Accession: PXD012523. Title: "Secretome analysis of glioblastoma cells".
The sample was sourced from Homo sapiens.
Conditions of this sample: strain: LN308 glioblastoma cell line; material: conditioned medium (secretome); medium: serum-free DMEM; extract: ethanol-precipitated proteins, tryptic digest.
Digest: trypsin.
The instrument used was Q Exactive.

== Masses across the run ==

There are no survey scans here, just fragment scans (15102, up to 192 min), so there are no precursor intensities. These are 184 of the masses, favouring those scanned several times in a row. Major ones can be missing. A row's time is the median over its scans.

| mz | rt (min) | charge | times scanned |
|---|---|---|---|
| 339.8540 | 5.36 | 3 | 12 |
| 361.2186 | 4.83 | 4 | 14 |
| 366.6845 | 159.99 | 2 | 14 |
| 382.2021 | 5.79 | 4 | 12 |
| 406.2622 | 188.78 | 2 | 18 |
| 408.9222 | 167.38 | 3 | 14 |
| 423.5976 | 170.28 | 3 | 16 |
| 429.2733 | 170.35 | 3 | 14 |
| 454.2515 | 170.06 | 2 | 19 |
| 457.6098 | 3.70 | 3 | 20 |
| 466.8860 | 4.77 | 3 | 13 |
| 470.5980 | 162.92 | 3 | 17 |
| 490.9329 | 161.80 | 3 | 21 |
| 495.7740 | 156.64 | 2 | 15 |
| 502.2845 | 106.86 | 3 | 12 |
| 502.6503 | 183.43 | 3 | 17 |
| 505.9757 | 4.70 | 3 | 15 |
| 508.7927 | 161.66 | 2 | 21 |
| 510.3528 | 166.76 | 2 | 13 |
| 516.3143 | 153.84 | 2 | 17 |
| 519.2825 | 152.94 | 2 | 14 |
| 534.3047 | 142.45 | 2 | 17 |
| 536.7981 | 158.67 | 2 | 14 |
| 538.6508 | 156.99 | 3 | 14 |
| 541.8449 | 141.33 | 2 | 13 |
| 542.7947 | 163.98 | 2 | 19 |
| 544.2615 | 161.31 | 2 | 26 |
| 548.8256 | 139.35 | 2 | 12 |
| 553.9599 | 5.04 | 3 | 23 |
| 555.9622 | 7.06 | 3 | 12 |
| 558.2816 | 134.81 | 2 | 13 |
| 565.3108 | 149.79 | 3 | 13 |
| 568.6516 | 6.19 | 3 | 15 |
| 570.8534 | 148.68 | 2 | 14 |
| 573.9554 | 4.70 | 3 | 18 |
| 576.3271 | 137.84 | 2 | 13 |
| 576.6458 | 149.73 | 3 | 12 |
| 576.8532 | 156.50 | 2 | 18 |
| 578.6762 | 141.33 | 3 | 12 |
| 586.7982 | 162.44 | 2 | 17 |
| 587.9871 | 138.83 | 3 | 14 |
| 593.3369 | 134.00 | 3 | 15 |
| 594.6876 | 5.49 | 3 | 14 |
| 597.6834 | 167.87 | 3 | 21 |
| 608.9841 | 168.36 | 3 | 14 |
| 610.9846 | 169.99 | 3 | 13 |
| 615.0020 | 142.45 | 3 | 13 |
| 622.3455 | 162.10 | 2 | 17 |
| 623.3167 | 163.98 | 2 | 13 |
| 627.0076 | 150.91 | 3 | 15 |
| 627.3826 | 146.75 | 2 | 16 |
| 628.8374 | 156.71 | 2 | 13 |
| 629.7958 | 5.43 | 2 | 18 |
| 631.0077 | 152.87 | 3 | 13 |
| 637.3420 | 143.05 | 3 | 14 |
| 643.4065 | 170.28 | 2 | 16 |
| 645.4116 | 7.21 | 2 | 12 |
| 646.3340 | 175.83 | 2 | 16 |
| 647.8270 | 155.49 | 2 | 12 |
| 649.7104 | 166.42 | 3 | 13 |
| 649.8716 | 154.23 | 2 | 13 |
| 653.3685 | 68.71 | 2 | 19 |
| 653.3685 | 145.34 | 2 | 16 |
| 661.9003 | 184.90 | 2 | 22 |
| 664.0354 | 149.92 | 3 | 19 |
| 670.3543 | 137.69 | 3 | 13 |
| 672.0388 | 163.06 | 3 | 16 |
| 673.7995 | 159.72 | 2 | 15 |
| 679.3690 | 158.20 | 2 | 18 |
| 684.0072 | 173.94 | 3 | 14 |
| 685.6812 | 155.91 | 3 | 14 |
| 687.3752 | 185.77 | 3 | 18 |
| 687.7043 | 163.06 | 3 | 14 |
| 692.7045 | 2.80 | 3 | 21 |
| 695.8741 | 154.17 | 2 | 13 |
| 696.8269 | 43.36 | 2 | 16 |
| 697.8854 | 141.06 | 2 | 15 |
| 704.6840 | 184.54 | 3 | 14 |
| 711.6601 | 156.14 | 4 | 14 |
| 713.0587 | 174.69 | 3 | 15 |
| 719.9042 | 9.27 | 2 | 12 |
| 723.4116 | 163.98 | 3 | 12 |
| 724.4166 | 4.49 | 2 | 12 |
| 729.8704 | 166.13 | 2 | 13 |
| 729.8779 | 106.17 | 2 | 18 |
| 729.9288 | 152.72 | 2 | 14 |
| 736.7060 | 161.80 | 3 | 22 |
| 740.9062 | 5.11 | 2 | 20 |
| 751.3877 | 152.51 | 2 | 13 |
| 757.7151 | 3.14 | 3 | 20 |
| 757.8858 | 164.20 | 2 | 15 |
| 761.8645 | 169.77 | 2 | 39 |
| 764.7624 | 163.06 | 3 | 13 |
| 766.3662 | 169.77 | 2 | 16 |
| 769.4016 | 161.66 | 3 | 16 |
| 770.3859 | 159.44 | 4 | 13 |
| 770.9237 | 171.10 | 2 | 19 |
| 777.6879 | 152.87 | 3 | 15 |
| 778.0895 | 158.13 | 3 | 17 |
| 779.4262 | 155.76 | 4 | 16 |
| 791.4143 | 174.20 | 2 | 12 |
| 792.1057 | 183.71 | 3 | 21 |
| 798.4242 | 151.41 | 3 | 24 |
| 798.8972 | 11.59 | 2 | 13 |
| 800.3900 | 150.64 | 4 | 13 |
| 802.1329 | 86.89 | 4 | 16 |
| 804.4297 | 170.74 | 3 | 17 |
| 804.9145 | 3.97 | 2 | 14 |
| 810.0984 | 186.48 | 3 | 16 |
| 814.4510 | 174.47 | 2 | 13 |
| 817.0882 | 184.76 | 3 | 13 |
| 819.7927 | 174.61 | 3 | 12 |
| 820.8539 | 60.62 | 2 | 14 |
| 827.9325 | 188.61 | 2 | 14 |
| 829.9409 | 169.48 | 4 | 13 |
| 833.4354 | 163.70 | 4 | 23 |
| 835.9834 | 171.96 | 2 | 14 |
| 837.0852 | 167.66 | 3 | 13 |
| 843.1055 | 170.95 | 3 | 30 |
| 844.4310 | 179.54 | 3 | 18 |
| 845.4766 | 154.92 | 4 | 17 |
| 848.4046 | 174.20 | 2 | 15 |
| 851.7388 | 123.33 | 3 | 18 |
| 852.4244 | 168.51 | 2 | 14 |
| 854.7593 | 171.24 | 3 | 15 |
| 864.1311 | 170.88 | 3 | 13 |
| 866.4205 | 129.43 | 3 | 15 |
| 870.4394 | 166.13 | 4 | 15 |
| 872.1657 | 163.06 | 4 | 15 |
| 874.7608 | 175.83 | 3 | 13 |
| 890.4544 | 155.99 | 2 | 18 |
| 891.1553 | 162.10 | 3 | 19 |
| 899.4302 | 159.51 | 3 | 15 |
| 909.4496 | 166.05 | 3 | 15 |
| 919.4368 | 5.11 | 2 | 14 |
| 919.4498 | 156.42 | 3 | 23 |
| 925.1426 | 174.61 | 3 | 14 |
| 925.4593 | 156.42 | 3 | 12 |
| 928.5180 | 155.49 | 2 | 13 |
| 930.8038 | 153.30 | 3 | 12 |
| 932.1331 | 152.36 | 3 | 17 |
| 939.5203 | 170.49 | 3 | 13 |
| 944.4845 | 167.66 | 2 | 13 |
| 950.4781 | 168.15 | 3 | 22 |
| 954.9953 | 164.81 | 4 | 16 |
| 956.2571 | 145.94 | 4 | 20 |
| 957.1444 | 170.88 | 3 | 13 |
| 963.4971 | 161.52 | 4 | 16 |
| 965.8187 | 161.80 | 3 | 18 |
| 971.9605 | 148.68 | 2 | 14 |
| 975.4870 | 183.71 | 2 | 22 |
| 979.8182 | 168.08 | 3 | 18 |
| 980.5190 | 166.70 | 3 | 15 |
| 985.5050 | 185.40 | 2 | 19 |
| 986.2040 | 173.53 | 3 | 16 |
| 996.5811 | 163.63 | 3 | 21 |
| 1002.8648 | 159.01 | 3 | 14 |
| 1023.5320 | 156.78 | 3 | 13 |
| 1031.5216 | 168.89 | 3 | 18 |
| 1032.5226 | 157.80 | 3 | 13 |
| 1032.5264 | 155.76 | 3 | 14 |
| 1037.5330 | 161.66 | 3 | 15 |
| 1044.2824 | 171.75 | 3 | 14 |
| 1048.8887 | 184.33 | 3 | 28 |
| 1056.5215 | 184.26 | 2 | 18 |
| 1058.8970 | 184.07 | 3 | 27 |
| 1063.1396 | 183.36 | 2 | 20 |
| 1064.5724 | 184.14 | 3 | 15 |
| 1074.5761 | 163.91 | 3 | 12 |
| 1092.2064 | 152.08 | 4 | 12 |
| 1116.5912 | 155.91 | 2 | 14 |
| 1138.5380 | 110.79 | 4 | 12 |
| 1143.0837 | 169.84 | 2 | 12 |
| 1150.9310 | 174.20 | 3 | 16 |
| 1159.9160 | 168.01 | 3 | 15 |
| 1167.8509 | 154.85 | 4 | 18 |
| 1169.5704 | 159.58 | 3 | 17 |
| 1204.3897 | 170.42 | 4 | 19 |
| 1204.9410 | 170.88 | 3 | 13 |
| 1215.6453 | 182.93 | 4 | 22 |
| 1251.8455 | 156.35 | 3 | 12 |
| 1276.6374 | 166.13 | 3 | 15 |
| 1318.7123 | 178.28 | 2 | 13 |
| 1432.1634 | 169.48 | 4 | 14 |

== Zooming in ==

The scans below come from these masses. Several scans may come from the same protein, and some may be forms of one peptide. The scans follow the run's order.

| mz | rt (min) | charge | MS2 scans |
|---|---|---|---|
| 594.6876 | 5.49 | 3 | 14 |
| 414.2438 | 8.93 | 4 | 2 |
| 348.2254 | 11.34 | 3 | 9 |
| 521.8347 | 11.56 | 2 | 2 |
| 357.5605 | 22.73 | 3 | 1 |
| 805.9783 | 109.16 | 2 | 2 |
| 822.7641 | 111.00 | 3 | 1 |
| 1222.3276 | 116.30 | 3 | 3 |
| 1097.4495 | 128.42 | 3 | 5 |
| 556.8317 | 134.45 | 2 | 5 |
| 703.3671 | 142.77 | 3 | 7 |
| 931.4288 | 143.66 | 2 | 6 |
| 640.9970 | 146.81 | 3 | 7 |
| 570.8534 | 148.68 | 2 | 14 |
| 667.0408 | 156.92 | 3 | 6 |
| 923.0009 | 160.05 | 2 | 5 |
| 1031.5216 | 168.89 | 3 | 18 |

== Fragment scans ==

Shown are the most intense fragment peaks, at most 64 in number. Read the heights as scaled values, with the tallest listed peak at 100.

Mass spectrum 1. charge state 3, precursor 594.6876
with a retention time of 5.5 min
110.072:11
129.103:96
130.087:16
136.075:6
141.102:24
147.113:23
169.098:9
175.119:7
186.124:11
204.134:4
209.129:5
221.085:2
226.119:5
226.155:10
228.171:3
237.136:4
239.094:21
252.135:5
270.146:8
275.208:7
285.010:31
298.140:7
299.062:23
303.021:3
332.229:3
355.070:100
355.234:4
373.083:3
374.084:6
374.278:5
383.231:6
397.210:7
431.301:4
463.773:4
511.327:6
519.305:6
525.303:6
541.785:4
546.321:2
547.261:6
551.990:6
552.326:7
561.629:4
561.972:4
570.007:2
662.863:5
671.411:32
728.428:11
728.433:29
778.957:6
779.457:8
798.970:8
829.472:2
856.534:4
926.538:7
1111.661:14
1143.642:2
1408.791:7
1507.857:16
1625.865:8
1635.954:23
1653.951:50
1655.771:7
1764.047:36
First choice: KPTAIKTEGK[+57.0215]PAEVKK (40%); KPTAIKTE[+57.0215]GKPAEVKK (25%)
Peak labels for the leading candidate:
| m/z | ion |
|---|---|
| 129.103 | y1-H2O |
| 1653.951 | y15 |
| 671.411 | y6 |
| 1635.954 | b15 |
| 147.113 | y1 |
| 1507.857 | b14 |
| 130.087 | y1-NH3 |
| 1111.661 | b10 |
| 728.428 | y13++ |
| 226.155 | b2 |
| 779.457 | y14++ 13C |
| 270.146 | int PTA |
| 275.208 | y2 |
| 1408.791 | b13 |
| 397.210 | int PAEV |
| 298.140 | int PAE |
| 552.326 | y15+++ 13C |
| 926.538 | b9 |
| 383.231 | int PTAI |
| 511.327 | b5 |
| 525.303 | int PAEVK |
| 551.990 | y15+++ |
| 778.957 | y14++ |
| 252.135 | int PTA-H2O |
| 209.129 | b2-NH3 |
| 374.278 | y3 |
| 463.773 | b9++ |
| 856.534 | y7 |
| 1143.642 | y10 |

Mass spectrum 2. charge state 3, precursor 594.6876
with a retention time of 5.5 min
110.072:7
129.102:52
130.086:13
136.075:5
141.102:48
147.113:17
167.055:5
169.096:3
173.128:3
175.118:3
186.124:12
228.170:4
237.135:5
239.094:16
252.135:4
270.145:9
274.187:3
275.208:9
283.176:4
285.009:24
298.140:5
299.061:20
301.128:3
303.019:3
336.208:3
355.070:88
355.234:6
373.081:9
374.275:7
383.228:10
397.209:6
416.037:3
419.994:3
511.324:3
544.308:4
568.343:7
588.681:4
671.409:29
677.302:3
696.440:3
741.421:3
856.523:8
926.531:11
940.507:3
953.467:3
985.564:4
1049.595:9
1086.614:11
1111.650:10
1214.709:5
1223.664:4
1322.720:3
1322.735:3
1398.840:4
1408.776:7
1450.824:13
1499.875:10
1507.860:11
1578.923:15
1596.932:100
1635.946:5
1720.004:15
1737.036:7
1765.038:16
First choice: [+57.0215]-KPTAIKTEGKPAEVKK (60%); K[+57.0215]PTAIKTEGKPAEVKK (30%)
Peak labels for the leading candidate:
| m/z | ion |
|---|---|
| 1596.932 | y15 |
| 129.102 | y1-H2O |
| 141.102 | int PA-CO |
| 671.409 | y6 |
| 147.113 | y1 |
| 1578.923 | y15-H2O |
| 130.086 | y1-NH3 |
| 186.124 | b1 |
| 926.531 | b8 |
| 1086.614 | y10 |
| 1507.860 | b14 |
| 383.228 | int PTAI |
| 1499.875 | y14 |
| 1111.650 | b10 |
| 275.208 | y2 |
| 270.145 | int PTA |
| 856.523 | y8 |
| 1408.776 | b13 |
| 374.275 | y3 |
| 568.343 | b5 |
| 397.209 | int PAEV |
| 1635.946 | b15 |
| 298.140 | int PAE |
| 1214.709 | y11 |
| 985.564 | y9 |
| 228.170 | int VK |
| 283.176 | b2 |
| 252.135 | int PTA-H2O |
| 588.681 | parent-H2O+++ |
| 1398.840 | y13 |
| 336.208 | y6++ |
| 511.324 | int PTAIK |
| 696.440 | b6 |
| 169.096 | int PA |

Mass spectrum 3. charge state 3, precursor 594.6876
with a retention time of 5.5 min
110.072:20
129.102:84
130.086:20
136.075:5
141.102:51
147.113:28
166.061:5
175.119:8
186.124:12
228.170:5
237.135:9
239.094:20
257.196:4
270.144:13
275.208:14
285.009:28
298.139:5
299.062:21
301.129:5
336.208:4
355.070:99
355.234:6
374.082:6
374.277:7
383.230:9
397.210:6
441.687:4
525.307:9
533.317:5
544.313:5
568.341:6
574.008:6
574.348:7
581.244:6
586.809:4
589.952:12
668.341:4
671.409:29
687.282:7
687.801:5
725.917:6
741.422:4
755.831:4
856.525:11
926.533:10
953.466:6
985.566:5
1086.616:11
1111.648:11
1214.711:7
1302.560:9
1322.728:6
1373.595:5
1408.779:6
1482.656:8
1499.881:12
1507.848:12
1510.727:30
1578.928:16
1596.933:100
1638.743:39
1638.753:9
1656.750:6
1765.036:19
First choice: [+57.0215]-KPTAIKTEGKPAEVKK (45%); K[+57.0215]PTAIKTEGKPAEVKK (40%)
Peak labels for the leading candidate:
| m/z | ion |
|---|---|
| 1596.933 | y15 |
| 129.102 | y1-H2O |
| 671.409 | y6 |
| 147.113 | y1 |
| 130.086 | y1-NH3 |
| 1578.928 | y15-H2O |
| 275.208 | y2 |
| 270.144 | int PTA |
| 186.124 | b1 |
| 1499.881 | y14 |
| 1507.848 | b14 |
| 1111.648 | b10 |
| 1086.616 | y10 |
| 856.525 | y8 |
| 926.533 | b8 |
| 525.307 | int PAEVK |
| 383.230 | int PTAI |
| 374.277 | y3 |
| 1214.711 | y11 |
| 568.341 | b5 |
| 397.210 | int PAEV |
| 1408.779 | b13 |
| 985.566 | y9 |
| 298.139 | int PAE |
| 257.196 | y2-H2O |
| 336.208 | y6++ |

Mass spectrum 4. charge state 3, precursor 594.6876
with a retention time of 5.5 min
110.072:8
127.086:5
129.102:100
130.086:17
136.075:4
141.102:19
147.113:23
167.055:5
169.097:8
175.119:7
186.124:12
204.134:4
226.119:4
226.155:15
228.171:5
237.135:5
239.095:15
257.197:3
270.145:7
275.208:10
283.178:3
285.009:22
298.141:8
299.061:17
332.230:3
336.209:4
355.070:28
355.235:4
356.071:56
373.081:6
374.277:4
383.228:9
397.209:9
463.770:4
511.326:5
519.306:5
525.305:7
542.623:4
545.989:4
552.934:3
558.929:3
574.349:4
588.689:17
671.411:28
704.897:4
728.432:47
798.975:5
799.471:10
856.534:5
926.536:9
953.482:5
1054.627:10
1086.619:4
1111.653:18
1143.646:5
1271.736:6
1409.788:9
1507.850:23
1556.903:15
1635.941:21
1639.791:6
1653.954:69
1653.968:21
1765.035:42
First choice: KPTAIK[+57.0215]TEGKPAEVKK (40%); KPTAIKTE[+57.0215]GKPAEVKK (15%); KPTAIKTEGK[+57.0215]PAEVKK (15%)
Peak labels for the leading candidate:
| m/z | ion |
|---|---|
| 129.102 | y1-H2O |
| 1653.954 | y15 |
| 728.432 | y13++ |
| 671.411 | y6 |
| 147.113 | y1 |
| 1507.850 | b14 |
| 1635.941 | b15 |
| 141.102 | int PA-CO |
| 1111.653 | b10 |
| 588.689 | parent-H2O+++ |
| 130.086 | y1-NH3 |
| 226.155 | b2 |
| 1556.903 | y14 |
| 186.124 | int GK |
| 275.208 | y2 |
| 926.536 | b8 |
| 397.209 | int PAEV |
| 383.228 | int PTAI |
| 169.097 | int PA |
| 298.141 | int PAE |
| 270.145 | int PTA |
| 525.305 | int PAEVK |
| 1271.736 | y11 |
| 228.171 | int VK |
| 511.326 | b5 |
| 856.534 | y8 |
| 463.770 | b8++ |
| 704.897 | b13++ |
| 336.209 | y6++ |
| 1086.619 | y10 |
| 374.277 | y3 |
| 257.197 | y2-H2O |
| 283.178 | int GKP |

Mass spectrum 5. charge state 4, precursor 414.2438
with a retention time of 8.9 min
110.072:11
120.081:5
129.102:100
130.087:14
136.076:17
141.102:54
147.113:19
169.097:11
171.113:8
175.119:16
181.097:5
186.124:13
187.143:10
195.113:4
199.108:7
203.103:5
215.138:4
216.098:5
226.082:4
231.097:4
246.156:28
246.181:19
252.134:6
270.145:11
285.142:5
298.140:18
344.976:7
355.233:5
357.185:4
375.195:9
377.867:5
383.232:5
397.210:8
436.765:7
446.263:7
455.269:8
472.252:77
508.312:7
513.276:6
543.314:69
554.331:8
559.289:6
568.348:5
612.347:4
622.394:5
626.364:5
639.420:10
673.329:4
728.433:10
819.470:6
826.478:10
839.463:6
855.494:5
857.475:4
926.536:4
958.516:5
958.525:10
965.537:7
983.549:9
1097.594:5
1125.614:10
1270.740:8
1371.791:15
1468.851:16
First choice: [+57.0215]-KPTAIKTEGKPAEVK (80%); K[+57.0215]PTAIKTEGKPAEVK (10%)
Peak labels for the leading candidate:
| m/z | ion |
|---|---|
| 129.102 | y1-H2O |
| 543.314 | y5 |
| 147.113 | y1 |
| 246.181 | y2 |
| 298.140 | int PAE |
| 1468.851 | y14 |
| 1371.791 | y13 |
| 130.087 | y1-NH3 |
| 186.124 | b1 |
| 270.145 | int PTA |
| 728.433 | y7 |
| 983.549 | b9 |
| 455.269 | b4 |
| 397.210 | int PAEV |
| 1270.740 | y12 |
| 965.537 | b9-H2O |
| 446.263 | y4 |
| 252.134 | int PTA-H2O |
| 839.463 | y8-H2O |
| 958.516 | y9 |
| 383.232 | int PTAI |
| 568.348 | b5 |
| 857.475 | y8 |
| 926.536 | b8 |

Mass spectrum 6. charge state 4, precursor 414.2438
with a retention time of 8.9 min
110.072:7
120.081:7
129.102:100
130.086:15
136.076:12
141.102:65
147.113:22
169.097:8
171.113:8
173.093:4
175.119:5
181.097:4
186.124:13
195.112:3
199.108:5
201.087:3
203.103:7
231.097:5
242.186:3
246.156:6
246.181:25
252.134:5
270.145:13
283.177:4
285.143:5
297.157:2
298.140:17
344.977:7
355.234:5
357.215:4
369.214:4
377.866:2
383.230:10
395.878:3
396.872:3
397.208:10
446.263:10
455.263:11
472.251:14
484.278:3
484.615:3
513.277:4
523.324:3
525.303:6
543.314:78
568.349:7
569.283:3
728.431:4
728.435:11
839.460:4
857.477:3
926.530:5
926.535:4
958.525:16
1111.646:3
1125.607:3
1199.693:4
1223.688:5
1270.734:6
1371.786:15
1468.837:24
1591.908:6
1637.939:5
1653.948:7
First choice: [+57.0215]-KPTAIKTEGKPAEVK (75%); K[+57.0215]PTAIKTEGKPAEVK (15%)
Peak labels for the leading candidate:
| m/z | ion |
|---|---|
| 129.102 | y1-H2O |
| 543.314 | y5 |
| 141.102 | int PA-CO |
| 246.181 | y2 |
| 1468.837 | y14 |
| 147.113 | y1 |
| 298.140 | int PAE |
| 958.525 | y9 |
| 130.086 | y1-NH3 |
| 1371.786 | y13 |
| 270.145 | int PTA |
| 186.124 | b1 |
| 455.263 | b4 |
| 383.230 | int PTAI |
| 397.208 | int PAEV |
| 446.263 | y4 |
| 171.113 | int PT-CO |
| 169.097 | int PA |
| 1653.948 | parent |
| 568.349 | b5 |
| 203.103 | int TE-CO |
| 1270.734 | y12 |
| 525.303 | y5-H2O |
| 199.108 | int PT |
| 231.097 | int TE |
| 926.530 | b8 |
| 252.134 | int PTA-H2O |
| 1199.693 | y11 |
| 283.177 | b2 |
| 181.097 | int PT-H2O |
| 839.460 | y8-H2O |
| 728.431 | y7 |
| 357.215 | y3-H2O |
| 173.093 | int TA |
| 242.186 | int IK |
| 1111.646 | b10 |
| 201.087 | int AE |
| 857.477 | y8 |

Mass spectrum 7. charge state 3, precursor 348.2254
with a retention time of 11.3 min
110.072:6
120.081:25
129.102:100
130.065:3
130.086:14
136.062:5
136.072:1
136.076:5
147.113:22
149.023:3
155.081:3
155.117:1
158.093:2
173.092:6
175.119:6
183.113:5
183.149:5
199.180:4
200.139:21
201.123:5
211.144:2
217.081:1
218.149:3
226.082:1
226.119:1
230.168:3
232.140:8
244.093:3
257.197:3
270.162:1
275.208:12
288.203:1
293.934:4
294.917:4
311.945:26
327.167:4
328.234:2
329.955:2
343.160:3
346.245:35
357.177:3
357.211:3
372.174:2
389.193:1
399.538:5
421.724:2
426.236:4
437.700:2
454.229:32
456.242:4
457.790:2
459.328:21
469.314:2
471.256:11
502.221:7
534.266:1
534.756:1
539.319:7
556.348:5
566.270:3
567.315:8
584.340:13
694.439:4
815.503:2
First choice: KVENLIAKK (99%)
Peak labels:
| m/z | ion |
|---|---|
| 129.102 | y1-H2O |
| 346.245 | y3 |
| 454.229 | b4-NH3 |
| 147.113 | y1 |
| 459.328 | y4 |
| 130.086 | y1-NH3 |
| 584.340 | b5 |
| 275.208 | y2 |
| 471.256 | b4 |
| 567.315 | b5-NH3 |
| 556.348 | a5 |
| 456.242 | int VENL |
| 357.211 | b3 |
| 230.168 | y4++ |
| 257.197 | y2-H2O |
| 357.177 | int ENL |
| 343.160 | int VEN |
| 457.790 | y8++ |
| 328.234 | y3-H2O |
| 211.144 | b2-NH3 |
| 815.503 | y7 |

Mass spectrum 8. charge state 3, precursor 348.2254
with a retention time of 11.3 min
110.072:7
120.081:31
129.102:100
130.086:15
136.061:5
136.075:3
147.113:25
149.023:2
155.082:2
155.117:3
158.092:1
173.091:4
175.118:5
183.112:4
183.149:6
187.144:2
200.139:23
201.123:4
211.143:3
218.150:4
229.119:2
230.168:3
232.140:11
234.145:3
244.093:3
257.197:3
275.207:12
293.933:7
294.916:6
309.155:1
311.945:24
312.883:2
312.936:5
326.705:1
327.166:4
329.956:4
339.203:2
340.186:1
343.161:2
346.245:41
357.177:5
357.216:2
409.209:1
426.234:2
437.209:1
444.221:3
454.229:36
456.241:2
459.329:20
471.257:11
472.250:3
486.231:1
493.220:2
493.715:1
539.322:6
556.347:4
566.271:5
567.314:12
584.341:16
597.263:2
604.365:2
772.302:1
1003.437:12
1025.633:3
The same precursor as scan 7 and at about the same time. Shared peaks include scan 7's b3, b4, b5, y1, y2, y3, y4 and y4++.
First choice: KVENLIAKK (99%)
Peak labels:
| m/z | ion |
|---|---|
| 129.102 | y1-H2O |
| 346.245 | y3 |
| 454.229 | b4-NH3 |
| 147.113 | y1 |
| 459.329 | y4 |
| 584.341 | b5 |
| 130.086 | y1-NH3 |
| 275.207 | y2 |
| 567.314 | b5-NH3 |
| 471.257 | b4 |
| 357.177 | int ENL |
| 556.347 | a5 |
| 211.143 | b2-NH3 |
| 257.197 | y2-H2O |
| 230.168 | y4++ |
| 357.216 | b3 |
| 343.161 | int VEN |
| 339.203 | b3-H2O |
| 340.186 | b3-NH3 |

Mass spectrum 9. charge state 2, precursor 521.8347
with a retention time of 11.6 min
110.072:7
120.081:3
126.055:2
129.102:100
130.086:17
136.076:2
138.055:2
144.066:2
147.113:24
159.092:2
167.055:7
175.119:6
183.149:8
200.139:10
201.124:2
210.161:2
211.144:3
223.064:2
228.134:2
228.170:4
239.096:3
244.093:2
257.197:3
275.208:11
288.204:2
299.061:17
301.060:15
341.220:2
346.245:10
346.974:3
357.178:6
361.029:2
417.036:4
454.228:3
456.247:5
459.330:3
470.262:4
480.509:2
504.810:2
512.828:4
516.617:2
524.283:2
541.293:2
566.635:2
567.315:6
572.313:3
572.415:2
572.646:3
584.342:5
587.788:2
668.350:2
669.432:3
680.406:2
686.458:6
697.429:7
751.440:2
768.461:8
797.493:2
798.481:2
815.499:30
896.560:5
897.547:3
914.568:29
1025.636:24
The same neutral mass as scan 7, in a different charge state and at about the same time. Recurring here: that scan's b5, y1, y2, y3, y4 and y7.
First choice: KVENLIAKK (99%)
Peak labels:
| m/z | ion |
|---|---|
| 129.102 | y1-H2O |
| 815.499 | y7 |
| 914.568 | y8 |
| 147.113 | y1 |
| 130.086 | y1-NH3 |
| 275.208 | y2 |
| 346.245 | y3 |
| 200.139 | int AK |
| 768.461 | b7 |
| 697.429 | b6 |
| 357.178 | int ENL |
| 686.458 | y6 |
| 567.315 | b5-NH3 |
| 896.560 | b8 |
| 584.342 | b5 |
| 456.247 | int VENL |
| 470.262 | int ENLI |
| 228.170 | b2 |
| 512.828 | parent-H2O++ |
| 459.330 | y4 |
| 669.432 | y6-NH3 |
| 211.144 | b2-NH3 |
| 897.547 | y8-NH3 |
| 454.228 | b4-NH3 |
| 257.197 | y2-H2O |
| 228.134 | int NL |
| 797.493 | y7-H2O |
| 751.440 | b7-NH3 |
| 210.161 | b2-H2O |
| 798.481 | y7-NH3 |
| 341.220 | int NLI |
| 572.415 | y5 |
| 244.093 | int EN |

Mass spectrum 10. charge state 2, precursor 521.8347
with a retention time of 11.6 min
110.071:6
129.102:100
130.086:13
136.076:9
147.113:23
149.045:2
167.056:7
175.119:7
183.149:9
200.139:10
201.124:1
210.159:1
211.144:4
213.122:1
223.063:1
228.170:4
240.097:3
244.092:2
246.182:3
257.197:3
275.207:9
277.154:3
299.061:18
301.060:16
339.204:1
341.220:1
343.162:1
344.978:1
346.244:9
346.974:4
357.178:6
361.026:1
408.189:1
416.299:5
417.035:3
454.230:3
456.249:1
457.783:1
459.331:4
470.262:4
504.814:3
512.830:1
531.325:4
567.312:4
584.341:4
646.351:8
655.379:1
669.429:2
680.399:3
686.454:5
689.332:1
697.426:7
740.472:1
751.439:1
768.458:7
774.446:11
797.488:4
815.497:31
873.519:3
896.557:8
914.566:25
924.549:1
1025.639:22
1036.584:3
The same precursor as scan 9 and at about the same time. Recurring here: that scan's b8, y1, y2, y3, y4, y6, y7 and y8.
First choice: KVENLIAKK (99%)
Peak labels:
| m/z | ion |
|---|---|
| 129.102 | y1-H2O |
| 815.497 | y7 |
| 914.566 | y8 |
| 147.113 | y1 |
| 130.086 | y1-NH3 |
| 275.207 | y2 |
| 346.244 | y3 |
| 896.557 | b8 |
| 768.458 | b7 |
| 697.426 | b6 |
| 357.178 | int ENL |
| 686.454 | y6 |
| 797.488 | y7-H2O |
| 228.170 | b2 |
| 567.312 | b5-NH3 |
| 470.262 | int ENLI |
| 584.341 | b5 |
| 459.331 | y4 |
| 211.144 | b2-NH3 |
| 454.230 | b4-NH3 |
| 257.197 | y2-H2O |
| 680.399 | b6-NH3 |
| 669.429 | y6-NH3 |
| 341.220 | int NLI |
| 343.162 | int VEN |
| 512.830 | parent-H2O++ |
| 210.159 | b2-H2O |
| 457.783 | y8++ |
| 751.439 | b7-NH3 |
| 339.204 | b3-H2O |

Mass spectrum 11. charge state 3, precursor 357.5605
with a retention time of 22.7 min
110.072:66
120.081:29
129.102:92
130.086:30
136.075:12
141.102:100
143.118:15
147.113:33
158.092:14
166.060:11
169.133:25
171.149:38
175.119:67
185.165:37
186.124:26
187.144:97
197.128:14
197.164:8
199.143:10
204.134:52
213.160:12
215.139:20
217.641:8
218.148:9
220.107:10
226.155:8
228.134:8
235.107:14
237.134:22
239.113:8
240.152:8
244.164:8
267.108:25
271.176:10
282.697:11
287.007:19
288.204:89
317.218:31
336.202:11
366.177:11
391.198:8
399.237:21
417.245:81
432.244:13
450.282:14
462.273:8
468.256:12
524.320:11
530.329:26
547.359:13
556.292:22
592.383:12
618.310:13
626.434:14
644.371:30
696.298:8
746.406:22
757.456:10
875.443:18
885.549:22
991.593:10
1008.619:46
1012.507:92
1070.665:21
First choice: [+57.0215]-KKINLELR (40%); K[+57.0215]KINLELR (40%); KK[+57.0215]INLELR (10%)
Peak labels for the leading candidate:
| m/z | ion |
|---|---|
| 288.204 | y2 |
| 417.245 | y3 |
| 175.119 | y1 |
| 644.371 | y5 |
| 186.124 | b1 |
| 530.329 | y4 |
| 885.549 | y7 |
| 399.237 | y3-H2O |
| 1070.665 | parent |
| 158.092 | y1-NH3 |
| 524.320 | b4-NH3 |
| 271.176 | b4++ |
| 757.456 | y6 |

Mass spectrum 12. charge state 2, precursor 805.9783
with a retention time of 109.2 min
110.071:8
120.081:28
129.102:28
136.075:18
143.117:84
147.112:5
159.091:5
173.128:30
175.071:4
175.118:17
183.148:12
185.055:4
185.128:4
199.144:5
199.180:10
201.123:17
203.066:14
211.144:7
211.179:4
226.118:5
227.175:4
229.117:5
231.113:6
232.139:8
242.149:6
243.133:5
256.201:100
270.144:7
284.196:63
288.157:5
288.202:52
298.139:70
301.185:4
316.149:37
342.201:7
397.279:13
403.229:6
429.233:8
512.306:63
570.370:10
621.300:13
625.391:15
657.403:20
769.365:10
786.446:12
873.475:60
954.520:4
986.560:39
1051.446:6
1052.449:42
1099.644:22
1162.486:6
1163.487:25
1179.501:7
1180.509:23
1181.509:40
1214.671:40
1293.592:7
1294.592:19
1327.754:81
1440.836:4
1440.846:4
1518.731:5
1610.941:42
First choice: [+57.0215]-IILDLISESPIKGR (85%)
Peak labels:
| m/z | ion |
|---|---|
| 256.201 | a2 |
| 143.117 | a1 |
| 1327.754 | y12 |
| 284.196 | b2 |
| 512.306 | b4 |
| 873.475 | y8 |
| 1610.941 | parent |
| 1214.671 | y11 |
| 986.560 | y9 |
| 173.128 | int IS-CO |
| 1099.644 | y10 |
| 657.403 | y6 |
| 175.118 | y1 |
| 201.123 | int IS |
| 625.391 | b5 |
| 397.279 | b3 |
| 183.148 | int PI-CO |
| 786.446 | y7 |
| 570.370 | y5 |
| 199.180 | int IL-CO |
| 429.233 | int DLIS |
| 232.139 | y2 |
| 211.144 | int PI |
| 342.201 | int ILD |
| 229.117 | int LD |
| 227.175 | int IL |
| 1440.846 | y13 |

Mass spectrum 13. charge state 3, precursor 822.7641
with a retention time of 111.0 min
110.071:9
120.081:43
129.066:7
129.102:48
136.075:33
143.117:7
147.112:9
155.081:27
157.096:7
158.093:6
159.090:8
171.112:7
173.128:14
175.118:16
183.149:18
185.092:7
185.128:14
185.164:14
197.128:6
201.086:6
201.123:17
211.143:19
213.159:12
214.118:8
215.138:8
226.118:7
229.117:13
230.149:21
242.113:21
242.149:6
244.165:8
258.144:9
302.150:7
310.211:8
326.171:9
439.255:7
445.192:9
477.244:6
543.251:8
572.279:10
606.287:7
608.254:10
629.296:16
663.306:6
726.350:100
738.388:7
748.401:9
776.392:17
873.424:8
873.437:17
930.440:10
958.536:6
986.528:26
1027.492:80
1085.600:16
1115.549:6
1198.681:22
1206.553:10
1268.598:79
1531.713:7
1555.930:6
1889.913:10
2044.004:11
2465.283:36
First choice: IVPLPGPPGAEGLPGSPGFPGPQGDR (99%)
Peak labels:
| m/z | ion |
|---|---|
| 726.350 | y7 |
| 1027.492 | y10 |
| 1268.598 | y13 |
| 120.081 | F immonium |
| 155.081 | int PG |
| 1198.681 | b13 |
| 242.113 | int PGS |
| 211.143 | int PL |
| 183.149 | int PL-CO |
| 1085.600 | b12 |
| 629.296 | y6 |
| 175.118 | y1 |
| 185.164 | a2 |
| 213.159 | b2 |
| 572.279 | y5 |
| 930.440 | y9 |
| 1889.913 | y20 |
| 310.211 | b3 |
| 873.424 | y8 |
| 543.251 | int PGSPGF |
| 185.092 | int SP |
| 302.150 | int PGF |
| 129.066 | int GA |
| 226.118 | int PQ |
| 157.096 | int SP-CO |
| 171.112 | int GL |
| 143.117 | int GL-CO |
| 158.093 | y1-NH3 |
| 197.128 | int VP |
| 477.244 | int PGPPGA |
| 201.086 | int AE |

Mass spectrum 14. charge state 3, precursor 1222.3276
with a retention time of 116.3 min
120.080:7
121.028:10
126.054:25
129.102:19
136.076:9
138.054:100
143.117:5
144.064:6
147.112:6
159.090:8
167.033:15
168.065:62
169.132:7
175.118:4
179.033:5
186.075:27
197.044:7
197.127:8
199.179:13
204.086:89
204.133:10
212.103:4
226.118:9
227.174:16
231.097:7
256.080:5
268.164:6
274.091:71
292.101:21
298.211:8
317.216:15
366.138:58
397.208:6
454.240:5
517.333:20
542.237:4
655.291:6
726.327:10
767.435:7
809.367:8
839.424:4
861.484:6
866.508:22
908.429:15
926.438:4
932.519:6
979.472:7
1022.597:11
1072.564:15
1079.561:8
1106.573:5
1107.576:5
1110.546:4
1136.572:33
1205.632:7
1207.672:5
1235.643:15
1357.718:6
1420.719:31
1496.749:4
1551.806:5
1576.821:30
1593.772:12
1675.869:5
First choice: LIAPVAEEEATVPNNKITVVGVGQVGM[+15.9949]AC[+57.0215]AISILGK (90%)
Peak labels:
| m/z | ion |
|---|---|
| 1136.572 | y11 |
| 1420.719 | y14 |
| 1576.821 | y16 |
| 517.333 | y5 |
| 129.102 | y1-H2O |
| 227.174 | b2 |
| 1235.643 | y12 |
| 317.216 | y3 |
| 199.179 | a2 |
| 204.133 | y2 |
| 1079.561 | y10 |
| 298.211 | b3 |
| 1205.632 | b12-H2O |
| 861.484 | y8 |
| 268.164 | int APV |
| 147.112 | y1 |
| 397.208 | int PVAE |
| 655.291 | int PVAEEE |
| 932.519 | y9 |
| 1107.576 | b11-H2O 13C |
| 454.240 | int PNNK |
| 1675.869 | y17 |
| 1106.573 | b11-H2O |

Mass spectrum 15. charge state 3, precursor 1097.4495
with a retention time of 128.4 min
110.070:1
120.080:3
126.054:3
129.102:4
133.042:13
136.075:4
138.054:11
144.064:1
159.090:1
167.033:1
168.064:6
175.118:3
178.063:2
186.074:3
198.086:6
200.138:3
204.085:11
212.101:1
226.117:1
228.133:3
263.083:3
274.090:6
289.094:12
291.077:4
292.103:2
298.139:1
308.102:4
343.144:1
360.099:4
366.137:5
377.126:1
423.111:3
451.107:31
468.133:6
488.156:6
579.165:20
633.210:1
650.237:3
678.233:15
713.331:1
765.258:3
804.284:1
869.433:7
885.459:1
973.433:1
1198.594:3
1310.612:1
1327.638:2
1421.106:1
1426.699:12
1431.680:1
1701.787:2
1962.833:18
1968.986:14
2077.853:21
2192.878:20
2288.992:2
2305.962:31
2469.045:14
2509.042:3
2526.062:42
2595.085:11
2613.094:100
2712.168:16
First choice: C[+57.0215]FC[+57.0215]Q[-17.0265]VSGYLDDC[+57.0215]TC[+57.0215]DVETIDRFNNYR (75%)
Peak labels:
| m/z | ion |
|---|---|
| 2613.094 | y21 |
| 2526.062 | y20 |
| 2305.962 | y18 |
| 2077.853 | y16 |
| 579.165 | b4 |
| 2192.878 | y17 |
| 1962.833 | y15 |
| 2712.168 | y22 |
| 678.233 | b5 |
| 2469.045 | y19 |
| 133.042 | a1 |
| 1426.699 | y11 |
| 2595.085 | y21-H2O |
| 869.433 | y6 |
| 468.133 | b3 |
| 308.102 | b2 |
| 136.075 | Y immonium |
| 650.237 | a5 |
| 1198.594 | y9 |
| 2509.042 | y20-NH3 |
| 765.258 | b6 |
| 175.118 | y1 |
| 120.080 | F immonium |
| 1327.638 | y10 |
| 804.284 | b7-H2O |
| 298.139 | int Q[-17.0265]VS |
| 1310.612 | y10-NH3 |
| 713.331 | y5 |

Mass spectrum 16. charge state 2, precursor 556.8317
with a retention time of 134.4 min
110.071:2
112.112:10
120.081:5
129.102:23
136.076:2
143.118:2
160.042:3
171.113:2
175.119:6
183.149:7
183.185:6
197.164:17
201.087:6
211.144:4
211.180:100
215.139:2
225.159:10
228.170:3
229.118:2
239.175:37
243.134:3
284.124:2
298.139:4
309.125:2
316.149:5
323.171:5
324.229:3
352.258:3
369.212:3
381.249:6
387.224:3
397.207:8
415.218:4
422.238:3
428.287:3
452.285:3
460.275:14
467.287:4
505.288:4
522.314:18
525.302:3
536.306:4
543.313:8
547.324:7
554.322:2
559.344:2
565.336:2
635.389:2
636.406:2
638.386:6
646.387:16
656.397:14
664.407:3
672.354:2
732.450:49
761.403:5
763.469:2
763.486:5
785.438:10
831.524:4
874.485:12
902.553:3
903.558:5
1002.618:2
First choice: [+26.0157]-LVLDSVKLEA (90%)
Peak labels:
| m/z | ion |
|---|---|
| 211.180 | a2 |
| 239.175 | b2 |
| 460.275 | y4 |
| 874.485 | y8 |
| 112.112 | a1 |
| 201.087 | y2-H2O |
| 761.403 | y7 |
| 316.149 | int LDS |
| 298.139 | int LDS-H2O |
| 536.306 | b5-H2O |
| 415.218 | int VLDS |
| 467.287 | b4 |
| 243.134 | int LE |
| 428.287 | int SVKL |
| 228.170 | int VK |
| 352.258 | b3 |
| 559.344 | y5 |
| 215.139 | int LE-CO |
| 229.118 | int LD |
| 763.469 | b7-H2O |
| 554.322 | b5 |

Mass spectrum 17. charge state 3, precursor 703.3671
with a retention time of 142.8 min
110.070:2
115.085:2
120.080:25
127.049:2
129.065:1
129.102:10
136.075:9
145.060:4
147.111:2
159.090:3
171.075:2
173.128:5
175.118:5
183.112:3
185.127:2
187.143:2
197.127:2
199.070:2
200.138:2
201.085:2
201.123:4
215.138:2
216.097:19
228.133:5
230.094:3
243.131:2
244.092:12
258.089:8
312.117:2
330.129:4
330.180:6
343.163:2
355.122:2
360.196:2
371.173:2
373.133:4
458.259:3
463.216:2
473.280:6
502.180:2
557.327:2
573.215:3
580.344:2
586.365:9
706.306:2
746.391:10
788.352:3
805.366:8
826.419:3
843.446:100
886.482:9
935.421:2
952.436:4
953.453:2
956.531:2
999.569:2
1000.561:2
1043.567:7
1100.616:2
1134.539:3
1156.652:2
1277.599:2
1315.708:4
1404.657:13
First choice: YGIENEVFLSLPC[+57.0215]ILNAR (99%)
Peak labels:
| m/z | ion |
|---|---|
| 843.446 | y7 |
| 120.080 | F immonium |
| 216.097 | int EN-CO |
| 244.092 | int EN |
| 746.391 | y6 |
| 136.075 | Y immonium |
| 586.365 | y5 |
| 805.366 | b7 |
| 258.089 | int PC[+57.0215] |
| 1043.567 | y9 |
| 473.280 | y4 |
| 228.133 | int LN |
| 175.118 | y1 |
| 173.128 | int LS-CO |
| 952.436 | b8 |
| 373.133 | int ENE |
| 201.123 | int LS |
| 183.112 | int LS-H2O |
| 230.094 | int PC[+57.0215]-CO |
| 788.352 | b7-NH3 |
| 1134.539 | b10-H2O |
| 826.419 | y7-NH3 |
| 215.138 | int IE-CO |
| 360.196 | y3 |
| 371.173 | int LPC[+57.0215] |
| 706.306 | b6 |
| 935.421 | b8-NH3 |
| 200.138 | int LN-CO |
| 355.122 | int ENE-H2O |
| 1156.652 | y10 |
| 956.531 | y8 |
| 243.131 | int IE |
| 463.216 | b4 |

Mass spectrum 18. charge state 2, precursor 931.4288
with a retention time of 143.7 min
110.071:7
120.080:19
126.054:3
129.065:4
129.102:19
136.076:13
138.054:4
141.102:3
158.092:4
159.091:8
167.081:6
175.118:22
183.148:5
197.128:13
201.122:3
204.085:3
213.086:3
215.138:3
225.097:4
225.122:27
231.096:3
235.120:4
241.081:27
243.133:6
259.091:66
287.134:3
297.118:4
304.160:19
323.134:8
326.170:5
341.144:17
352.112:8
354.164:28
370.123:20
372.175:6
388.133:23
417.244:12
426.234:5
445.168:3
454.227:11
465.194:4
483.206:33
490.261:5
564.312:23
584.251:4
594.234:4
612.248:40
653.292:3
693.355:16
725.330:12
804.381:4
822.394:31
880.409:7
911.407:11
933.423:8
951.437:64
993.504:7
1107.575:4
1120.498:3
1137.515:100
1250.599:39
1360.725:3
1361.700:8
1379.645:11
First choice: [-17.0265]-QIEEELWEEEFIER (99%)
Peak labels:
| m/z | ion |
|---|---|
| 1137.515 | y8 |
| 259.091 | int EE |
| 951.437 | y7 |
| 612.248 | b5 |
| 1250.599 | y9 |
| 483.206 | b4 |
| 822.394 | y6 |
| 354.164 | b3 |
| 241.081 | int EE-H2O |
| 225.122 | b2 |
| 564.312 | y4 |
| 388.133 | int EEE |
| 175.118 | y1 |
| 370.123 | int EEE-H2O |
| 120.080 | F immonium |
| 304.160 | y2 |
| 693.355 | y5 |
| 197.128 | a2 |
| 417.244 | y3 |
| 725.330 | b6 |
| 1379.645 | y10 |
| 911.407 | b7 |
| 933.423 | y7-H2O |
| 159.091 | W immonium |
| 243.133 | int IE |
| 372.175 | int IEE |
| 326.170 | a3 |
| 158.092 | y1-NH3 |
| 465.194 | b4-H2O |
| 584.251 | a5 |
| 804.381 | y6-H2O |
| 594.234 | b5-H2O |
| 215.138 | int IE-CO |
| 287.134 | y2-NH3 |
| 231.096 | int EE-CO |
| 1120.498 | y8-NH3 |
| 445.168 | int WEE |

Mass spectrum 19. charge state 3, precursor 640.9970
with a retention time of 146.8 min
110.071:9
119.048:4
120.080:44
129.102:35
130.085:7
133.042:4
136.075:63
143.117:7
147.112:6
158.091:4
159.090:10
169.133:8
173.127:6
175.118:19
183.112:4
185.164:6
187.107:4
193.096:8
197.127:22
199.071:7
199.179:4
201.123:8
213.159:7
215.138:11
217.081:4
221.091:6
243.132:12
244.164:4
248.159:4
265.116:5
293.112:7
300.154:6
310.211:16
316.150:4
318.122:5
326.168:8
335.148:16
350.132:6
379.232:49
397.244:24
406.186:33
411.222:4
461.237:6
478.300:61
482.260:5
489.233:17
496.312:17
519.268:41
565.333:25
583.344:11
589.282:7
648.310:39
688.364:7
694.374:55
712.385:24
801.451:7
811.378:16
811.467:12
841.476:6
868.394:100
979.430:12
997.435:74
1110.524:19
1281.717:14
First choice: [+26.0157]-IGLSVSEVIEGYEIAC[+57.0215]R (90%)
Peak labels:
| m/z | ion |
|---|---|
| 868.394 | y7 |
| 997.435 | y8 |
| 136.075 | Y immonium |
| 478.300 | b5-H2O |
| 694.374 | b7-H2O |
| 379.232 | b4-H2O |
| 519.268 | y4 |
| 648.310 | y5 |
| 406.186 | y3 |
| 565.333 | b6-H2O |
| 712.385 | b7 |
| 397.244 | b4 |
| 197.127 | b2 |
| 1110.524 | y9 |
| 175.118 | y1 |
| 496.312 | b5 |
| 811.378 | y6 |
| 335.148 | y2 |
| 310.211 | b3 |
| 243.132 | int IE |
| 979.430 | y8-H2O |
| 583.344 | b6 |
| 215.138 | int IE-CO |
| 193.096 | int GY-CO |
| 169.133 | a2 |
| 201.123 | int LS |
| 293.112 | int YE |
| 213.159 | int VI |
| 199.071 | int SE-H2O |
| 185.164 | int VI-CO |
| 300.154 | int IEG |
| 173.127 | int LS-CO |
| 221.091 | int GY |
| 350.132 | int EGY |
| 318.122 | y2-NH3 |
| 265.116 | int YE-CO |
| 316.150 | y5-NH3++ |
| 158.091 | y1-NH3 |
| 217.081 | int SE |
| 183.112 | int LS-H2O |
| 133.042 | C(cam) immonium |
| 187.107 | int SV |

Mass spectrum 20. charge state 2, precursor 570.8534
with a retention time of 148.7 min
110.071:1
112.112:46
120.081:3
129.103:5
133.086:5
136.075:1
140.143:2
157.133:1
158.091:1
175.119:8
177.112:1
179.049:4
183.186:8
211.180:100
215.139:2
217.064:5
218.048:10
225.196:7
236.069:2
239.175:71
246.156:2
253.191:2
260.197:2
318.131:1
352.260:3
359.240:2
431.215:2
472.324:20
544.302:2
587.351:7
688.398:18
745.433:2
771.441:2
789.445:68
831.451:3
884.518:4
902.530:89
First choice: [+26.0157]-VLITTDLLAR (80%)
Peak labels:
| m/z | ion |
|---|---|
| 211.180 | a2 |
| 902.530 | y8 |
| 239.175 | b2 |
| 789.445 | y7 |
| 472.324 | y4 |
| 688.398 | y6 |
| 175.119 | y1 |
| 587.351 | y5 |
| 884.518 | y8-H2O |
| 352.260 | b3 |
| 246.156 | y2 |
| 215.139 | int IT |
| 431.215 | int ITTD |
| 771.441 | y7-H2O |
| 359.240 | y3 |
| 318.131 | int TTD |
| 158.091 | y1-NH3 |

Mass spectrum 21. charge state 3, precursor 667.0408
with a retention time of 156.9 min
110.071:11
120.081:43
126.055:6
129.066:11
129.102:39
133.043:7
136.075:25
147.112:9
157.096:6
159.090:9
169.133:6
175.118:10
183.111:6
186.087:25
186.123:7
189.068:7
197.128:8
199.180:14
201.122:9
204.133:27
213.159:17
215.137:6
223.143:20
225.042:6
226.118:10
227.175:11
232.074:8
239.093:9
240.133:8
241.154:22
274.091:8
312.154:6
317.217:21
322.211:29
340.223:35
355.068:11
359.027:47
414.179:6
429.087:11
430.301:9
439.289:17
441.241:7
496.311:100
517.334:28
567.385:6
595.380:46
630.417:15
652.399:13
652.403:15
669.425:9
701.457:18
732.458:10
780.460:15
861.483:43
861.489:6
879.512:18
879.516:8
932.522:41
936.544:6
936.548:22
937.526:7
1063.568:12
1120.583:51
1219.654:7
Relative to scan 14, the neutral mass is about 1665.86 Da lighter. Recurring here: scan 14's y1, y2, y3, y5, y8 and y9.
First choice: [+26.0157]-ITVVGVGQVGMAC[+57.0215]AISILGK (90%)
Peak labels:
| m/z | ion |
|---|---|
| 496.311 | b5 |
| 1120.583 | y11 |
| 595.380 | b6 |
| 932.522 | y9 |
| 129.102 | y1-H2O |
| 340.223 | b3 |
| 322.211 | b3-H2O |
| 517.334 | y5 |
| 204.133 | y2 |
| 186.087 | int GQ |
| 241.154 | b2 |
| 936.548 | b10 |
| 317.217 | y3 |
| 223.143 | b2-H2O |
| 701.457 | y7 |
| 439.289 | b4 |
| 213.159 | a2 |
| 780.460 | b8 |
| 652.403 | b7 |
| 630.417 | y6 |
| 199.180 | int IL-CO |
| 1063.568 | y10 |
| 227.175 | int IL |
| 201.122 | int TV |
| 430.301 | y4 |
| 147.112 | y1 |
| 232.074 | int AC[+57.0215] |
| 189.068 | int GM |
| 186.123 | y2-H2O |
| 133.043 | C(cam) immonium |
| 1219.654 | y12 |
| 183.111 | int TV-H2O |
| 861.489 | y8 |
| 157.096 | int VG |
| 567.385 | a6 |

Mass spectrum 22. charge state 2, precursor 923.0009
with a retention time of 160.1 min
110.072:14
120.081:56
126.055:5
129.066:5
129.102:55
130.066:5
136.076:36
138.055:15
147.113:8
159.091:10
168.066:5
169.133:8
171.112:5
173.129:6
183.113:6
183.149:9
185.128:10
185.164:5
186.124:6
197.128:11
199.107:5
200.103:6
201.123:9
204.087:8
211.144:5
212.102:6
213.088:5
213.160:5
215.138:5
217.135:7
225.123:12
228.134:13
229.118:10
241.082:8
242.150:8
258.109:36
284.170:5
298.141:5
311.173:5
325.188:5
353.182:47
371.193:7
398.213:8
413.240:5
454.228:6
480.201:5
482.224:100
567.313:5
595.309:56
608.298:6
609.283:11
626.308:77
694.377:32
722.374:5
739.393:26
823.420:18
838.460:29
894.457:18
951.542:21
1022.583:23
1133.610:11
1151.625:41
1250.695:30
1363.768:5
First choice: [-17.0265]-QIQELVEAIVLPMNHK (99%)
Peak labels:
| m/z | ion |
|---|---|
| 482.224 | b4 |
| 626.308 | y5 |
| 595.309 | b5 |
| 129.102 | y1-H2O |
| 353.182 | b3 |
| 1151.625 | y10 |
| 258.109 | int QE |
| 694.377 | b6 |
| 1250.695 | y11 |
| 838.460 | y7 |
| 739.393 | y6 |
| 1022.583 | y9 |
| 951.542 | y8 |
| 823.420 | b7 |
| 894.457 | b8 |
| 110.072 | H immonium |
| 225.123 | b2 |
| 197.128 | a2 |
| 1133.610 | y10-H2O |
| 609.283 | y5-NH3 |
| 229.118 | int VE |
| 185.128 | int AI |
| 183.149 | int LP-CO |
| 201.123 | int VE-CO |
| 242.150 | int IQ |
| 147.113 | y1 |
| 398.213 | y3 |
| 371.193 | int IQE |
| 454.228 | a4 |
| 284.170 | y2 |
| 185.164 | int LV-CO |
| 1363.768 | y12 |
| 413.240 | int LVEA |
| 211.144 | int LP |
| 325.188 | a3 |
| 213.160 | int LV |
| 567.313 | y10-H2O++ |
| 480.201 | int PMNH |

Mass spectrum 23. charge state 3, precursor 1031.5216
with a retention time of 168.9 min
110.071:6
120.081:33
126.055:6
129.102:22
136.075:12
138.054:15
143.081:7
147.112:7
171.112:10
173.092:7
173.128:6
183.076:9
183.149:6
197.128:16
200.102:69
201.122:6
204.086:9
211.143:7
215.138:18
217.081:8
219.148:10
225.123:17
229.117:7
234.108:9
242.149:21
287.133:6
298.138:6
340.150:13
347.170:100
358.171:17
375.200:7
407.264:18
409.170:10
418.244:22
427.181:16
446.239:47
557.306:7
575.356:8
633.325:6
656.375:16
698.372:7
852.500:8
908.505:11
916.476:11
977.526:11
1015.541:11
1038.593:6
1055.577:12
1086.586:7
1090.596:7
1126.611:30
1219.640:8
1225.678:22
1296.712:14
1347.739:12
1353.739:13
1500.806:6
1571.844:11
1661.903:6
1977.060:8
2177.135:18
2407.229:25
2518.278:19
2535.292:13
First choice: ELDSLQTEAESLDNTVKELAEQLEFIK (90%)
Peak labels:
| m/z | ion |
|---|---|
| 120.081 | F immonium |
| 2407.229 | y21 |
| 129.102 | y1-H2O |
| 2518.278 | y22-NH3 |
| 407.264 | y3 |
| 2177.135 | y19 |
| 215.138 | a2 |
| 225.123 | b2-H2O |
| 427.181 | b4-H2O |
| 2535.292 | y22 |
| 340.150 | b3-H2O |
| 1347.739 | y11 |
| 977.526 | y8 |
| 1219.640 | y10 |
| 1977.060 | y17 |
| 1090.596 | y9 |
| 147.112 | y1 |
| 1661.903 | y14 |

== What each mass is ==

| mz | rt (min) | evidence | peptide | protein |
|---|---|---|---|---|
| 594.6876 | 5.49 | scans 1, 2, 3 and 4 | [+57.0215]-KPTAIKTEGKPAEVKK (site uncertain) | MAP4 |
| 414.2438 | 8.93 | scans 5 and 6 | [+57.0215]-KPTAIKTEGKPAEVK (site uncertain) | MAP4 |
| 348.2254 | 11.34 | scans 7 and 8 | KVENLIAKK | LAMB1 |
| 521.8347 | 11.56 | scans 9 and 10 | KVENLIAKK | LAMB1 |
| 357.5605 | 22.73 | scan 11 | [+57.0215]-KKINLELR (site uncertain) | ANP32E |
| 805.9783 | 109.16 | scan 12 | [+57.0215]-IILDLISESPIKGR | HNRNPK |
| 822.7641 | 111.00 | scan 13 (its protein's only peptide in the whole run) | IVPLPGPPGAEGLPGSPGFPGPQGDR | COL4A1 (rests on one peptide) |
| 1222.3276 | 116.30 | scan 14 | LIAPVAEEEATVPNNKITVVGVGQVGM[+15.9949]AC[+57.0215]AISILGK | LDHB |
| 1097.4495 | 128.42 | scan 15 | C[+57.0215]FC[+57.0215]Q[-17.0265]VSGYLDDC[+57.0215]TC[+57.0215]DVETIDRFNNYR (uncertain) | ERO1A, if the peptide is right |
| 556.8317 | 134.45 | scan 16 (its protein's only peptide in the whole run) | [+26.0157]-LVLDSVKLEA | TBCA (rests on one peptide) |
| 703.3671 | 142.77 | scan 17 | YGIENEVFLSLPC[+57.0215]ILNAR | LDHB |
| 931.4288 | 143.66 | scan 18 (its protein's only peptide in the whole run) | [-17.0265]-QIEEELWEEEFIER | PAIP2 (rests on one peptide) |
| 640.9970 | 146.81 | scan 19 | [+26.0157]-IGLSVSEVIEGYEIAC[+57.0215]R | CCT8 |
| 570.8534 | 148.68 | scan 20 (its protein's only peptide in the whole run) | [+26.0157]-VLITTDLLAR (uncertain) | EIF4A1 (or a close relative), if the peptide is right (rests on one peptide) |
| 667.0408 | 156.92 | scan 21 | [+26.0157]-ITVVGVGQVGMAC[+57.0215]AISILGK | LDHB |
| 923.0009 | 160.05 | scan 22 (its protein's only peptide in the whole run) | [-17.0265]-QIQELVEAIVLPMNHK | PSMC3 (rests on one peptide) |
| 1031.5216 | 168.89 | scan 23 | ELDSLQTEAESLDNTVKELAEQLEFIK | LAMB1 |

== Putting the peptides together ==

- Scans 2, 3, 5 and 6: 2 peptides of Microtubule-associated protein 4 (MAP4, P27816). These scans cover residues 833-848 of its 1152 residues. Scans 1 and 4 may belong here too.
- Scans 7, 8, 9, 10 and 23: 2 peptides of Laminin subunit beta-1 (LAMB1, P07942). These scans cover residues 1284-1310 and 1700-1708 of its 1786 residues.
- Scans 14, 17 and 21: 3 peptides of L-lactate dehydrogenase B chain (LDHB, P07195). These scans cover residues 8-43 and 282-299 of its 334 residues.